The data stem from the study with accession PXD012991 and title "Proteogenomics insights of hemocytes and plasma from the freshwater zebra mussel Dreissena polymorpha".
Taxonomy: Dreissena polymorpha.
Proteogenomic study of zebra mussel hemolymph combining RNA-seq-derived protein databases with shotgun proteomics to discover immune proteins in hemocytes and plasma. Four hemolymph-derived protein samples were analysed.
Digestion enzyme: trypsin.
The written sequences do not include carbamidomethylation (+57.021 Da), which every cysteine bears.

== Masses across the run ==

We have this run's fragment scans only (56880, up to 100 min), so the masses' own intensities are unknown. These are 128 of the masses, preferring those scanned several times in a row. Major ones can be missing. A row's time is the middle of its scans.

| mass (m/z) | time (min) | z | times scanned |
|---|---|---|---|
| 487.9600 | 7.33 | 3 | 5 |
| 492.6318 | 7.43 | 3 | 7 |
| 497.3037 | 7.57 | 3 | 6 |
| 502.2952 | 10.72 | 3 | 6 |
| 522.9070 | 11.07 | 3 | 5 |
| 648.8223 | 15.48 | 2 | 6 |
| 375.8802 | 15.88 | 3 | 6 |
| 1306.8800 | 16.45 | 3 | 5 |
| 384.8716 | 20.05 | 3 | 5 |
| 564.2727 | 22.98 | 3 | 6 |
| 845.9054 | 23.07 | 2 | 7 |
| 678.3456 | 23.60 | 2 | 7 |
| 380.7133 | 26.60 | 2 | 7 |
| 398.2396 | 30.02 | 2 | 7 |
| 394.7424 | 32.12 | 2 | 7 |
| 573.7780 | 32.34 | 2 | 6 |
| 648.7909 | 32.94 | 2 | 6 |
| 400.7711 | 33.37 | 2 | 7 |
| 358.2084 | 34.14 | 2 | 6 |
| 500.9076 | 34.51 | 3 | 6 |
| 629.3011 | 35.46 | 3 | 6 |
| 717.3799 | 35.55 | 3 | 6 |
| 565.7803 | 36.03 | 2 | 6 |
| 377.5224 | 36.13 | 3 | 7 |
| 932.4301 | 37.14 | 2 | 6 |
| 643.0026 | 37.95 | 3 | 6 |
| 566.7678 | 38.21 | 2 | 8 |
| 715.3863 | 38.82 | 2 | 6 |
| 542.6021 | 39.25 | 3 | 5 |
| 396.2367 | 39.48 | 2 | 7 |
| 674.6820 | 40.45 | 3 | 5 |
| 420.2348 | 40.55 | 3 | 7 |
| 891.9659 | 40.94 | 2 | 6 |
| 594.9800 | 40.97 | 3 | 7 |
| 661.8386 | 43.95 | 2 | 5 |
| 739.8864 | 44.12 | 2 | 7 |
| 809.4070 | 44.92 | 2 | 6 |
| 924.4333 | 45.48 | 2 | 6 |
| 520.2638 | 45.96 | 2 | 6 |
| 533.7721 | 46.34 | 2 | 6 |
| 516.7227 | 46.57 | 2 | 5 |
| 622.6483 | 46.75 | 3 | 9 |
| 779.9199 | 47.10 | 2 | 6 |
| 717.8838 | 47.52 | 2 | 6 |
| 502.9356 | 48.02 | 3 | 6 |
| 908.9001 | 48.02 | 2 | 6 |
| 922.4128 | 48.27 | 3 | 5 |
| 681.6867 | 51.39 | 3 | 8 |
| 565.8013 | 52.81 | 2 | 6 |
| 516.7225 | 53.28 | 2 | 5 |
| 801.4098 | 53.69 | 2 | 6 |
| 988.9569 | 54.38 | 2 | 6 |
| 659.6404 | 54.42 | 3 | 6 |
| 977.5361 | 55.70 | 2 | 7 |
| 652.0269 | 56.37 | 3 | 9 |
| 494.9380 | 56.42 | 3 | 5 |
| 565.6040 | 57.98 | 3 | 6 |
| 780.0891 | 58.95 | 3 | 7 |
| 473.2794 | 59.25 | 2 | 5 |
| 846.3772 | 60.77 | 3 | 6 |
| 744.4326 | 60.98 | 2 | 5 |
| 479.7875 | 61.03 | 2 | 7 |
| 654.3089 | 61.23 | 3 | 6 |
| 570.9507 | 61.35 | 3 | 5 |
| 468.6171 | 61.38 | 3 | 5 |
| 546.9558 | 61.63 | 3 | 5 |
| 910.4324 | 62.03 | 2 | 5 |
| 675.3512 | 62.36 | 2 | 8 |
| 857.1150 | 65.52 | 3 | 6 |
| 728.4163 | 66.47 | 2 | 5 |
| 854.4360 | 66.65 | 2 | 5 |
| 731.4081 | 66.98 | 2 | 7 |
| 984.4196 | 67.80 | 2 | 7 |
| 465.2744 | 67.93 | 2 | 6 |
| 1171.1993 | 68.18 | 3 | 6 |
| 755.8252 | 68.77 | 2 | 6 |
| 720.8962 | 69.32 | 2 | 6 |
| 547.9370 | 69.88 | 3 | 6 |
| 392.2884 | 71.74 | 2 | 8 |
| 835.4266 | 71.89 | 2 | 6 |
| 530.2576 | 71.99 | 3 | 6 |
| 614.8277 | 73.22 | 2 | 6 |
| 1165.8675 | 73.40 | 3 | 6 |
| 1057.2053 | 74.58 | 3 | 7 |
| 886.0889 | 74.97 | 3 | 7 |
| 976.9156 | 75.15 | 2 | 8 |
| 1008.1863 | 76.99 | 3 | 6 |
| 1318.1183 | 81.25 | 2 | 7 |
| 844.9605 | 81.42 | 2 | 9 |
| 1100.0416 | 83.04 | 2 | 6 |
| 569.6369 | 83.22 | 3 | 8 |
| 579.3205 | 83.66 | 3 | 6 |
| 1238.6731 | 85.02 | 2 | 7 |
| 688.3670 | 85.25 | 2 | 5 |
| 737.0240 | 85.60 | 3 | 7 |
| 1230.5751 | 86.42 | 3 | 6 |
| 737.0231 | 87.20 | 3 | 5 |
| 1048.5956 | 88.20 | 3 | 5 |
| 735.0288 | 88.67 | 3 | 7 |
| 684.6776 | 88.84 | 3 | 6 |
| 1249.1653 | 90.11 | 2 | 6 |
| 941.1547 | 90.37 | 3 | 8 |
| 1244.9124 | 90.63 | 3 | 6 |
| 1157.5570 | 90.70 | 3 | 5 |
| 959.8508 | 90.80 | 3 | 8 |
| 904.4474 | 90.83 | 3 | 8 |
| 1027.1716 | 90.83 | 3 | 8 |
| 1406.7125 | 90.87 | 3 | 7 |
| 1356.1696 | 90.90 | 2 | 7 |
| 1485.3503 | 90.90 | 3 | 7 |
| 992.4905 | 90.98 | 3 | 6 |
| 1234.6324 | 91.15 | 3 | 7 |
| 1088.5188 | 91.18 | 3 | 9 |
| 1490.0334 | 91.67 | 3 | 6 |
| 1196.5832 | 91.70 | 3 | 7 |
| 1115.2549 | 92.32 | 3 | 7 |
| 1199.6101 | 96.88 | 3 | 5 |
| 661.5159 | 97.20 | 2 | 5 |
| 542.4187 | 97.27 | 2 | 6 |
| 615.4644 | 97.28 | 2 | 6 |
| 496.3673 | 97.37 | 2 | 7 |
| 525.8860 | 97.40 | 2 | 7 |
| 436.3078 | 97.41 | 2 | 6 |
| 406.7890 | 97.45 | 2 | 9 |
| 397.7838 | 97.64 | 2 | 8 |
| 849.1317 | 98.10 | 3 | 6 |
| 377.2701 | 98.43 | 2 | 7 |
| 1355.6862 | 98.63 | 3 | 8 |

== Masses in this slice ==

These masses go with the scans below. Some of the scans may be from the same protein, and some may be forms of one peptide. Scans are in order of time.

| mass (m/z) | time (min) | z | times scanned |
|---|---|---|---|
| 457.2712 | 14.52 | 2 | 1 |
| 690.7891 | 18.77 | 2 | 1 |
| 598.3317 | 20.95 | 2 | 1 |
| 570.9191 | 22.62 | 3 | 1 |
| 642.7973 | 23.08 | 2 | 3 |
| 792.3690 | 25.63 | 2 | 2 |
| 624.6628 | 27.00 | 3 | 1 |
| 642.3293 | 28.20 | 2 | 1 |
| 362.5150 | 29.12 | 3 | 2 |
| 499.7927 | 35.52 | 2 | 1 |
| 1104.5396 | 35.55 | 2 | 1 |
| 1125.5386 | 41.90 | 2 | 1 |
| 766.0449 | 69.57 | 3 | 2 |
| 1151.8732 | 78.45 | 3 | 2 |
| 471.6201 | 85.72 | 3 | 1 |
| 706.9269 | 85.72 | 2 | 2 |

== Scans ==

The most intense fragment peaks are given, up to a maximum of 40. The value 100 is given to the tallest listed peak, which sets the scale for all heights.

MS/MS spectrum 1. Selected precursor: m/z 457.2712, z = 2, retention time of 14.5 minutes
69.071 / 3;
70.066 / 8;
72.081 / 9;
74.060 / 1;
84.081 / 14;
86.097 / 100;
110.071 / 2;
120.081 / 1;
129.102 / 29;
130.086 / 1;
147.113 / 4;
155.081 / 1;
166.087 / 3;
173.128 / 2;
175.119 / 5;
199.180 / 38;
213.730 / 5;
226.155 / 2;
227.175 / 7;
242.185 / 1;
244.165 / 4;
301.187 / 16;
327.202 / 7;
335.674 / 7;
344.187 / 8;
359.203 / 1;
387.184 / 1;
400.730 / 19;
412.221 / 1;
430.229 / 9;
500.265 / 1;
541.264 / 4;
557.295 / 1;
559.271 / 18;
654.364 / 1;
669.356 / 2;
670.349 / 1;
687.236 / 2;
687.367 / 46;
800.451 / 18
Fragment assignments: 147.113 y1+ | 244.165 y2+ | 301.187 y3+ | 430.229 y4+ | 559.271 y5+ | 687.367 y6+ | 344.187 y6++ | 800.451 y7+ | 400.730 y7++ | 227.175 b2+ | 129.102 y1-H2O+ | 130.086 y1-NH3+ | 226.155 y2-H2O+ | 412.221 y4-H2O+ | 541.264 y5-H2O+ | 669.356 y6-H2O+ | 335.674 y6-NH3++ | 199.180 a2+ | 155.081 internal-GP | 242.185 internal-LK | 387.184 internal-KEE | 70.066 immonium P | 84.081 immonium K-NH3 | 86.097 immonium L/I
Possible identities:
1. ILKEEGPK, probability 99%
Protein: EF-hand domain-containing protein (DPMN_154552, A0A9D4FNP6)

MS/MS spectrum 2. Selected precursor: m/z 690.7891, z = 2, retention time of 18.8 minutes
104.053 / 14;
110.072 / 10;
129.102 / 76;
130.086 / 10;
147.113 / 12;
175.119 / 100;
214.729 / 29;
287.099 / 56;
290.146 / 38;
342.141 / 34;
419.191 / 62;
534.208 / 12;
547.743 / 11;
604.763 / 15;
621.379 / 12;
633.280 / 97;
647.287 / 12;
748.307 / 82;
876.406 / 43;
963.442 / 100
Fragment assignments: 175.119 y1+ | 290.146 y2+ | 419.191 y3+ | 534.208 y4+ | 633.280 y5+ | 876.406 y7+ | 963.442 y8+ | 547.743 y9++ | 604.763 y11++ | 287.099 b4+ | 104.053 immonium M
Possible identities:
1. DGGGMSKDVDEDR, probability 99%
Protein: EF-hand domain-containing protein (DPMN_154552, A0A9D4FNP6)

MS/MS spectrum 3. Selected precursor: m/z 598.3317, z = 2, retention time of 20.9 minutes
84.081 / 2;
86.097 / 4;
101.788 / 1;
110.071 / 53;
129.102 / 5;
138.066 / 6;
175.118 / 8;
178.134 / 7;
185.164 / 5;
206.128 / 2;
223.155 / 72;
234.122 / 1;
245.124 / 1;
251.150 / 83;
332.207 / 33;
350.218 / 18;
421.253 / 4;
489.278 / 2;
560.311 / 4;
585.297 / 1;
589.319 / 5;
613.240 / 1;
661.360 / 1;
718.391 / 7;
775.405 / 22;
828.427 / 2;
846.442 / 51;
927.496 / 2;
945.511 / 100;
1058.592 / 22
Fragment assignments: 175.118 y1+ | 489.278 y5+ | 560.311 y6+ | 661.360 y7+ | 775.405 y9+ | 846.442 y10+ | 945.511 y11+ | 1058.592 y12+ | 251.150 b2+ | 350.218 b3+ | 421.253 b4+ | 245.124 y2-NH3+ | 828.427 y10-H2O+ | 927.496 y11-H2O+ | 332.207 b3-H2O+ | 223.155 a2+ | 589.319 precursor-H2O++ | 86.097 immonium L/I | 110.071 immonium H
Possible identities:
1. HLVAGGTAGAVSR, probability 99%
Protein: EF-hand domain-containing protein (DPMN_154552, A0A9D4FNP6)

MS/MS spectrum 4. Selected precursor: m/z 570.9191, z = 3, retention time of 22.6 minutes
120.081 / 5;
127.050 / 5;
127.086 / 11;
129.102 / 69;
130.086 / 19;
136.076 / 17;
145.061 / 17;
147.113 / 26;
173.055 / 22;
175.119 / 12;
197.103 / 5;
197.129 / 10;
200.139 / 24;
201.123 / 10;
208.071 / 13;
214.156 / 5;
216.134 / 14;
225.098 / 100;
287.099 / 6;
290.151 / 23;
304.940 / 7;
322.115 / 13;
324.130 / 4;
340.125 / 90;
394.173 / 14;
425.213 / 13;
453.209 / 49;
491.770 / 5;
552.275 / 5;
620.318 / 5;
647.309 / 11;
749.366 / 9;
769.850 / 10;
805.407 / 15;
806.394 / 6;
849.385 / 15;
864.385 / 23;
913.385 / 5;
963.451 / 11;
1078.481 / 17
Against scan 2, this peptide measures about 330.17 Da heavier. The peaks in common include that scan's b4+. Shifted by that mass, divided by the ion's charge: that scan's y2+ to 620.318 (y5+ here), y3+ to 749.366 (y6+ here), y4+ to 864.385 (y7+ here), y5+ to 963.451 (y8+ here), y11++ to 769.850 (y14++ here).
Fragment assignments: 147.113 y1+ | 620.318 y5+ | 749.366 y6+ | 864.385 y7+ | 963.451 y8+ | 1078.481 y9+ | 647.309 y11++ | 769.850 y14++ | 173.055 b2+ | 287.099 b4+ | 129.102 y1-H2O+ | 130.086 y1-NH3+ | 200.139 y2-H2O+ | 201.123 y2-NH3+ | 145.061 a2+
Possible identities:
1. DGGGMSKDVDEDRMAK, probability 99%
Protein: EF-hand domain-containing protein (DPMN_154552, A0A9D4FNP6)

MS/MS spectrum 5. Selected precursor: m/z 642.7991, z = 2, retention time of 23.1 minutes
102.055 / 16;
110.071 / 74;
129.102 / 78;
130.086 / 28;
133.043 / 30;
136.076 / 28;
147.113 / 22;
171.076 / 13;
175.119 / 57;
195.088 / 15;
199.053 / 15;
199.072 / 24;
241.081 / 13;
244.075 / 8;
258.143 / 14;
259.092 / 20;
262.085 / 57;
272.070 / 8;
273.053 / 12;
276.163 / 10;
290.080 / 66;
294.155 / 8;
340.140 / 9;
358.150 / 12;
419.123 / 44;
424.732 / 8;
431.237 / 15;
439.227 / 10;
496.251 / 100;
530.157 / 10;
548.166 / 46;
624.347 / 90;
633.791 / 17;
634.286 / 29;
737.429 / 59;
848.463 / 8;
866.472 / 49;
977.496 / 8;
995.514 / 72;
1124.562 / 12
Fragment assignments: 175.119 y1+ | 276.163 y2+ | 439.227 y3+ | 496.251 y4+ | 624.347 y5+ | 737.429 y6+ | 866.472 y7+ | 995.514 y8+ | 1124.562 y9+ | 290.080 b2+ | 419.123 b3+ | 548.166 b4+ | 848.463 y7-H2O+ | 424.732 y7-H2O++ | 977.496 y8-H2O+ | 272.070 b2-H2O+ | 530.157 b4-H2O+ | 133.043 a1+ | 262.085 a2+ | 633.791 precursor-H2O++ | 634.286 precursor-NH3++ | 241.081 internal-EE-H2O | 259.092 internal-EE | 102.055 immonium E | 136.076 immonium Y
Possible identities:
1. CEEEIKGYTR, probability 99%
Protein: Tropomyosin (DPMN_114642, A0A9D4QRY0)

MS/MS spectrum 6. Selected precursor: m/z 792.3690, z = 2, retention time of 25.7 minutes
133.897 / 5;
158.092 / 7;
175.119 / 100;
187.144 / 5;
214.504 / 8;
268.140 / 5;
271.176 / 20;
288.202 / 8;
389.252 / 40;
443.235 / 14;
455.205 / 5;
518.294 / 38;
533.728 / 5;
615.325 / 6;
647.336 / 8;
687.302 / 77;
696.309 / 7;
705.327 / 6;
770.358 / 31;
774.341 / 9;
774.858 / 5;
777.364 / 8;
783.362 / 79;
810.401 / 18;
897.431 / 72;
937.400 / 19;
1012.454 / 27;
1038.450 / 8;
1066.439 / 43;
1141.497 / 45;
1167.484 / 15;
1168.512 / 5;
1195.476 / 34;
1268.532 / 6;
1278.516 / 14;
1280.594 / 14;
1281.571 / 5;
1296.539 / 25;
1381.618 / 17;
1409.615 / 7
Fragment assignments: 175.119 y1+ | 288.202 y2+ | 389.252 y3+ | 518.294 y4+ | 647.336 y5+ | 810.401 y6+ | 897.431 y7+ | 1012.454 y8+ | 1141.497 y9+ | 443.235 b4+ | 687.302 b6+ | 774.341 b7+ | 937.400 b8+ | 1066.439 b9+ | 533.728 b9++ | 1195.476 b10+ | 1296.539 b11+ | 1409.615 b12+ | 158.092 y1-NH3+ | 271.176 y2-NH3+ | 1280.594 y10-NH3+ | 1278.516 b11-H2O+ | 696.309 b12-H2O++ | 1038.450 a9+ | 1167.484 a10+ | 1268.532 a11+ | 1381.618 a12+ | 783.362 precursor-H2O++
Possible identities:
1. ASQREDSYEETIR, probability 99%
Protein: Tropomyosin (DPMN_114642, A0A9D4QRY0)

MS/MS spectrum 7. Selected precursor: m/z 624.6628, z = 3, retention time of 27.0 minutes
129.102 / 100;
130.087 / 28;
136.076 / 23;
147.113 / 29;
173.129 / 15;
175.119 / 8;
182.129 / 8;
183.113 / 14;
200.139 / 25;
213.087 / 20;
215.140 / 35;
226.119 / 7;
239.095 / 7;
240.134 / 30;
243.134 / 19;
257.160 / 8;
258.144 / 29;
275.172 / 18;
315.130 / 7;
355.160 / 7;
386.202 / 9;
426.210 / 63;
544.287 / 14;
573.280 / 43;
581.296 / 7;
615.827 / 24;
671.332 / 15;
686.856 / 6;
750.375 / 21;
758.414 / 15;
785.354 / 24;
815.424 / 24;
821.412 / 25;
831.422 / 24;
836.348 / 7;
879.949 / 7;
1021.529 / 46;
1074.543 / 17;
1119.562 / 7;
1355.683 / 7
Fragment assignments: 147.113 y1+ | 275.172 y2+ | 831.422 y7+ | 1074.543 y9+ | 686.856 y12++ | 815.424 y14++ | 879.949 y15++ | 243.134 b2+ | 1355.683 b12+ | 129.102 y1-H2O+ | 130.087 y1-NH3+ | 257.160 y2-H2O+ | 258.144 y2-NH3+ | 386.202 y3-H2O+ | 215.140 a2+ | 315.130 internal-ENA
Possible identities:
1. IEKENALDKGEQLEQK, probability 99%
Protein: Tropomyosin (DPMN_114642, A0A9D4QRY0)

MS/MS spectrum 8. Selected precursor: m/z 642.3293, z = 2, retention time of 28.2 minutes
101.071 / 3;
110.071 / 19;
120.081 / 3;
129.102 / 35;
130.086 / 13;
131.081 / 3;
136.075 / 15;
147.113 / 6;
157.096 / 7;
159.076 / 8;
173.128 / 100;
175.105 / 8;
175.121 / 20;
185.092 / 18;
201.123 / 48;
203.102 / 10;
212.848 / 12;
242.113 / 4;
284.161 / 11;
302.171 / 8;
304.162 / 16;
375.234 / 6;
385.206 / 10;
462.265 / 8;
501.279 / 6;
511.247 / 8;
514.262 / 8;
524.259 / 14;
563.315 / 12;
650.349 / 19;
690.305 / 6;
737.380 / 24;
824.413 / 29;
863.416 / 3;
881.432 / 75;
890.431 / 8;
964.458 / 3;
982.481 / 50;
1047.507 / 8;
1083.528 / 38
Fragment assignments: 175.121 y1+ | 375.234 y3+ | 462.265 y4+ | 563.315 y5+ | 650.349 y6+ | 737.380 y7+ | 824.413 y8+ | 881.432 y9+ | 982.481 y10+ | 1083.528 y11+ | 201.123 b2+ | 302.171 b3+ | 863.416 y9-H2O+ | 964.458 y10-H2O+ | 284.161 b3-H2O+ | 385.206 b4-H2O+ | 173.128 a2+ | 131.081 internal-TG-CO | 159.076 internal-TG | 185.092 internal-TT-H2O | 203.102 internal-TT
Possible identities:
1. SLTTGSSSTSSLR, probability 90%
Protein: Rho guanine nucleotide exchange factor (DPMN_078414, A0A9D3YSF7)

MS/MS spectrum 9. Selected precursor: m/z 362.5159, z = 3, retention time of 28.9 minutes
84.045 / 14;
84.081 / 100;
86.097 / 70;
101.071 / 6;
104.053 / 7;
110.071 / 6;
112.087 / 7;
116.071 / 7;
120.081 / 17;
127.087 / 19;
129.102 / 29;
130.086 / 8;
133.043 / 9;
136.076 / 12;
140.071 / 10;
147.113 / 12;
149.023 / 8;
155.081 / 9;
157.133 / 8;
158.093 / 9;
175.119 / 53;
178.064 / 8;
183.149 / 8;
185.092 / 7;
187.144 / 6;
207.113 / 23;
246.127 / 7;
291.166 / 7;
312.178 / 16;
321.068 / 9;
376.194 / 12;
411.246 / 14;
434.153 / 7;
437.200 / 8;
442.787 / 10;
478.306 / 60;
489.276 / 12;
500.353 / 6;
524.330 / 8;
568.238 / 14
Fragment assignments: 175.119 y1+ | 312.178 y2+ | 411.246 y3+ | 524.330 y4+ | 321.068 b2+ | 434.153 b3+ | 158.093 y1-NH3+ | 133.043 a1+ | 84.045 immonium Q-NH3 | 86.097 immonium L/I | 101.071 immonium Q | 110.071 immonium H | 112.087 immonium R-NH3
Possible identities:
1. CCIQIVHR, probability 99%
Protein: Peptidase C14 caspase domain-containing protein (DPMN_006386, A0A9D4MV48)

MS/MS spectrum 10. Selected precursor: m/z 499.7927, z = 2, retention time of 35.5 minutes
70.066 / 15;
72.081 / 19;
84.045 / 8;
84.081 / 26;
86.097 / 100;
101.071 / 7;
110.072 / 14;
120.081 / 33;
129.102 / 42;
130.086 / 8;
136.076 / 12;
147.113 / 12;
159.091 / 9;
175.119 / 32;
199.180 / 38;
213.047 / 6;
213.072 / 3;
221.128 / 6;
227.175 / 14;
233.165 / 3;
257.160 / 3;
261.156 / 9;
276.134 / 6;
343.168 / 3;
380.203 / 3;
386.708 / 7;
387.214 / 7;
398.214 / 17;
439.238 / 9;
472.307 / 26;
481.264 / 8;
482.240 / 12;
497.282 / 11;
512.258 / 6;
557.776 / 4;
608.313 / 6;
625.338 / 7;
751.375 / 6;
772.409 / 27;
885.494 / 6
Fragment assignments: 147.113 y1+ | 261.156 y3+ | 398.214 y4+ | 497.282 y5+ | 625.338 y6+ | 772.409 y7+ | 386.708 y7++ | 885.494 y8+ | 227.175 b2+ | 129.102 y1-H2O+ | 130.086 y1-NH3+ | 380.203 y4-H2O+ | 608.313 y6-NH3+ | 199.180 a2+ | 276.134 internal-FQ | 512.258 internal-FQVH | 72.081 immonium V | 84.045 immonium Q-NH3 | 84.081 immonium K-NH3 | 86.097 immonium L/I | 101.071 immonium Q | 110.072 immonium H | 120.081 immonium F
Possible identities:
1. ILFQVHGGK, probability 99%
Protein: EF-hand domain-containing protein (DPMN_154552, A0A9D4FNP6)

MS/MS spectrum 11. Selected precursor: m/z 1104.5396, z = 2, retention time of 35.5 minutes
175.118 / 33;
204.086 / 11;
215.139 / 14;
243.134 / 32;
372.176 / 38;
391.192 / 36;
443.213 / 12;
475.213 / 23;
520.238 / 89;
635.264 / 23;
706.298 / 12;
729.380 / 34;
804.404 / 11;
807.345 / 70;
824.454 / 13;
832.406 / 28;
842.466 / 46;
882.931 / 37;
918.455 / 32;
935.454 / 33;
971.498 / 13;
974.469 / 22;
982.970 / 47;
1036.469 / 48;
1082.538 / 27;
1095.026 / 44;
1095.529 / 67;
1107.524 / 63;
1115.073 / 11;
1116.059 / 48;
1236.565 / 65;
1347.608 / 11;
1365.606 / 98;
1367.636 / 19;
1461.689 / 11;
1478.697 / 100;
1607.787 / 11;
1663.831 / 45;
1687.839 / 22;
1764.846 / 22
Fragment assignments: 175.118 y1+ | 391.192 y3+ | 520.238 y4+ | 635.264 y5+ | 706.298 y6+ | 807.345 y7+ | 935.454 y8+ | 1107.524 y10+ | 1236.565 y11+ | 1365.606 y12+ | 1478.697 y13+ | 1663.831 y15+ | 832.406 y15++ | 1764.846 y16+ | 882.931 y16++ | 918.455 y17++ | 982.970 y18++ | 243.134 b2+ | 372.176 b3+ | 443.213 b4+ | 729.380 b7+ | 842.466 b8+ | 971.498 b9+ | 1687.839 b16+ | 1347.608 y12-H2O+ | 1461.689 y13-NH3+ | 974.469 y18-NH3++ | 824.454 b8-H2O+ | 1082.538 b10-H2O+ | 215.139 a2+ | 1095.026 precursor-H2O++ | 1095.529 precursor-NH3++
Possible identities:
1. LEEATGKLEEATKTADESER selected as M+1, probability 99%
Protein: Tropomyosin (DPMN_114642, A0A9D4QRY0)

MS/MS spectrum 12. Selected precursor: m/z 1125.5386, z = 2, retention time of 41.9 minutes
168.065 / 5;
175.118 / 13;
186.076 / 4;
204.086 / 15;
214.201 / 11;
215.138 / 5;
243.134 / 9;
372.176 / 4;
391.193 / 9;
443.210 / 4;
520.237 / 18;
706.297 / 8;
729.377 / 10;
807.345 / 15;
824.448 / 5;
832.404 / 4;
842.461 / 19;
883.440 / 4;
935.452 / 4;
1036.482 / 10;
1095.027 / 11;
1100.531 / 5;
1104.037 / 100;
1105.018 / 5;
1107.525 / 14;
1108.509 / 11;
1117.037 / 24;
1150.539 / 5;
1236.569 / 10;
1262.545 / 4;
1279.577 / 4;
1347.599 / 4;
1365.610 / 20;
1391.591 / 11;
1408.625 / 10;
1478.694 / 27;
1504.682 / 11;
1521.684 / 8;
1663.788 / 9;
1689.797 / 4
Fragment assignments: no assignments
Possible identities: unknown

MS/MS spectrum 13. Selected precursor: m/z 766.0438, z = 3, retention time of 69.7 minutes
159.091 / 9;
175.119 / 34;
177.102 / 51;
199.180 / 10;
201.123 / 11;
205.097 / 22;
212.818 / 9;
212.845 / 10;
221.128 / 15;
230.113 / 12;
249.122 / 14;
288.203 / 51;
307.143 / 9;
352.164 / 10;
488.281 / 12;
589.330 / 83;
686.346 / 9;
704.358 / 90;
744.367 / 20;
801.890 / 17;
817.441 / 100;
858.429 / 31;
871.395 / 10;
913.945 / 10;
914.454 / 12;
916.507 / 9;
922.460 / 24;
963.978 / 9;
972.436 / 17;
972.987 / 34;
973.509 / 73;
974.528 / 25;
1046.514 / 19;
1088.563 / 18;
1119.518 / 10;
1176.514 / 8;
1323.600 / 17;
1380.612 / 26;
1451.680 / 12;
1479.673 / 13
Fragment assignments: 175.119 y1+ | 288.203 y2+ | 488.281 y4+ | 589.330 y5+ | 704.358 y6+ | 817.441 y7+ | 916.507 y8+ | 1088.563 y10+ | 744.367 y13++ | 801.890 y14++ | 858.429 y15++ | 922.460 y16++ | 972.987 y17++ | 1046.514 y18++ | 205.097 b2+ | 352.164 b3+ | 1323.600 b11+ | 1380.612 b12+ | 1479.673 b13+ | 686.346 y6-H2O+ | 913.945 y16-NH3++ | 963.978 y17-H2O++ | 177.102 a2+ | 1451.680 a13+ | 221.128 internal-FT-CO | 230.113 internal-TQ | 249.122 internal-FT | 914.454 y16-NH3++ iso1
Possible identities:
1. GFFTQIDRNEDGVIDTAEIR, probability 99%
Protein: EF-hand domain-containing protein (DPMN_154552, A0A9D4FNP6)

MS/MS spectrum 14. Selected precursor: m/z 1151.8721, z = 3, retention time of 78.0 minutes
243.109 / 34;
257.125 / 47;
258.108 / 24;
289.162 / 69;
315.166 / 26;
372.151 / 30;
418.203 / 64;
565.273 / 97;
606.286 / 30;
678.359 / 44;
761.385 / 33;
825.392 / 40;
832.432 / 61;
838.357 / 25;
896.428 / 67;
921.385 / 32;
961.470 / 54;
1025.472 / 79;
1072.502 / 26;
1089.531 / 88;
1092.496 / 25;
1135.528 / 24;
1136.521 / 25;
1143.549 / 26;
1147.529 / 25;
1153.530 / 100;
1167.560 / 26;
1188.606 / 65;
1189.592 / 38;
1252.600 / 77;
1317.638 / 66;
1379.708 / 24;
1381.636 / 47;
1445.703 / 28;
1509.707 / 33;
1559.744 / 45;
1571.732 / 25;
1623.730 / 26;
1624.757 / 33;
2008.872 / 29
Fragment assignments: no assignments
Possible identities: no reliable match

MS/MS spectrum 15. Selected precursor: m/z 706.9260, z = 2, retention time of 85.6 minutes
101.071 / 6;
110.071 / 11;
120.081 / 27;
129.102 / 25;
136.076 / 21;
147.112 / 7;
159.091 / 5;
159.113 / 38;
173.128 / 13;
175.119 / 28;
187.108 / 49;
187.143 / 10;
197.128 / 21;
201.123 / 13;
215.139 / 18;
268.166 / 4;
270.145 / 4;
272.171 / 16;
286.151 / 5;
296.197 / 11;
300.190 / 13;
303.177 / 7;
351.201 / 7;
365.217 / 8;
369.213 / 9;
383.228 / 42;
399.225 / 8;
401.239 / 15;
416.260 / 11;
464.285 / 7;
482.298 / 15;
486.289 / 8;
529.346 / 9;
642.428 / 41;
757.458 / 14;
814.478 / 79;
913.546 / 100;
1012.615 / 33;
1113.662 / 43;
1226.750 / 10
Fragment assignments: 175.119 y1+ | 303.177 y2+ | 416.260 y3+ | 529.346 y4+ | 642.428 y5+ | 757.458 y6+ | 814.478 y7+ | 913.546 y8+ | 1012.615 y9+ | 1113.662 y10+ | 1226.750 y11+ | 187.108 b2+ | 300.190 b3+ | 401.239 b4+ | 286.151 y2-NH3+ | 399.225 y7-NH3++ | 383.228 b4-H2O+ | 482.298 b5-H2O+ | 159.113 a2+ | 173.128 internal-TV-CO | 187.143 internal-IT-CO | 197.128 internal-IT-H2O | 201.123 internal-TV | 215.139 internal-IT | 101.071 immonium Q
Possible identities:
1. SVITVVGDLLLQR, probability 99%
Protein: Rho guanine nucleotide exchange factor (DPMN_078414, A0A9D3YSF7)

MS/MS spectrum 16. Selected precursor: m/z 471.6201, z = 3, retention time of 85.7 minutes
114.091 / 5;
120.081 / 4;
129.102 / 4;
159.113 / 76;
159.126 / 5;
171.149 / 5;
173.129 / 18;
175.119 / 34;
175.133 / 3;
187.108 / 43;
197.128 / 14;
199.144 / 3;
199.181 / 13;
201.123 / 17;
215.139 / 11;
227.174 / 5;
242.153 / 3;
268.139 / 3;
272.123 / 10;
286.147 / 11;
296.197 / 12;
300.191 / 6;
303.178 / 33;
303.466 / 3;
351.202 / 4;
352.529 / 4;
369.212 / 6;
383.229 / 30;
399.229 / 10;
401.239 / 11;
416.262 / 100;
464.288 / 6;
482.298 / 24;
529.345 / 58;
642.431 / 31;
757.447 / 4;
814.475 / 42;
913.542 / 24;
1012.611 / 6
Same neutral mass as scan 15, at another charge and at about the same time. The peaks in common include that scan's y1+, y2+, y3+, y4+, y5+, y7+, y8+ and y9+.
Fragment assignments: 175.119 y1+ | 303.178 y2+ | 416.262 y3+ | 529.345 y4+ | 642.431 y5+ | 814.475 y7+ | 913.542 y8+ | 1012.611 y9+ | 187.108 b2+ | 300.191 b3+ | 401.239 b4+ | 286.147 y2-NH3+ | 383.229 b4-H2O+ | 482.298 b5-H2O+ | 159.113 a2+ | 171.149 internal-VV-CO | 173.129 internal-TV-CO | 197.128 internal-IT-H2O | 199.144 internal-VV | 199.181 internal-LL-CO | 201.123 internal-TV | 215.139 internal-IT | 227.174 internal-LL | 272.123 internal-VGD
Possible identities:
1. SVITVVGDLLLQR, probability 99%
Protein: Rho guanine nucleotide exchange factor (DPMN_078414, A0A9D3YSF7)

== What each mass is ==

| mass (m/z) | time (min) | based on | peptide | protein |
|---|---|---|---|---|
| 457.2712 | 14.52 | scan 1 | ILKEEGPK | EF-hand domain-containing protein (A0A9D4FNP6) |
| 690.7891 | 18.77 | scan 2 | DGGGMSKDVDEDR | EF-hand domain-containing protein (A0A9D4FNP6) |
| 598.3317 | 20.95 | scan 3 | HLVAGGTAGAVSR | EF-hand domain-containing protein (A0A9D4FNP6) |
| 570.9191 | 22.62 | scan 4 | DGGGMSKDVDEDRMAK | EF-hand domain-containing protein (A0A9D4FNP6) |
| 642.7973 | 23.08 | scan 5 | CEEEIKGYTR | Tropomyosin (A0A9D4QRY0) |
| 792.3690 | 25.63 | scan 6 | ASQREDSYEETIR | Tropomyosin (A0A9D4QRY0) |
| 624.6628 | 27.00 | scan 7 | IEKENALDKGEQLEQK | Tropomyosin (A0A9D4QRY0) |
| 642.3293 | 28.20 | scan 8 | SLTTGSSSTSSLR | Rho guanine nucleotide exchange factor (A0A9D3YSF7) |
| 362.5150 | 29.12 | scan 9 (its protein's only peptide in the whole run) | CCIQIVHR | Peptidase C14 caspase domain-containing protein (A0A9D4MV48) (rests on one peptide) |
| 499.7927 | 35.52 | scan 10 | ILFQVHGGK | EF-hand domain-containing protein (A0A9D4FNP6) |
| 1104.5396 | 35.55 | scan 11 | LEEATGKLEEATKTADESER selected as M+1 | Tropomyosin (A0A9D4QRY0) |
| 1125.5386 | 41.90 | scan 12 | unassigned | - |
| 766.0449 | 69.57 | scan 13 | GFFTQIDRNEDGVIDTAEIR | EF-hand domain-containing protein (A0A9D4FNP6) |
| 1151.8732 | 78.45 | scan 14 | unassigned | - |
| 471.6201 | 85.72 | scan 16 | SVITVVGDLLLQR | Rho guanine nucleotide exchange factor (A0A9D3YSF7) |
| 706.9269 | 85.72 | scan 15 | SVITVVGDLLLQR | Rho guanine nucleotide exchange factor (A0A9D3YSF7) |

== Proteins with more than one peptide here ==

- Scans 1, 2, 3, 4, 10 and 13: 6 peptides of EF-hand domain-containing protein (DPMN_154552, A0A9D4FNP6). These scans cover residues 4-19, 85-104, 189-201, 212-220 and 423-430 of its 474 residues.
- Scans 5, 6, 7 and 11: 4 peptides of Tropomyosin (DPMN_114642, A0A9D4QRY0). These scans cover residues 13-28, 81-90, 106-125 and 214-226 of its 284 residues.
- Scans 8, 15 and 16: 2 peptides of Rho guanine nucleotide exchange factor (DPMN_078414, A0A9D3YSF7). These scans cover residues 496-508 and 627-639 of its 639 residues.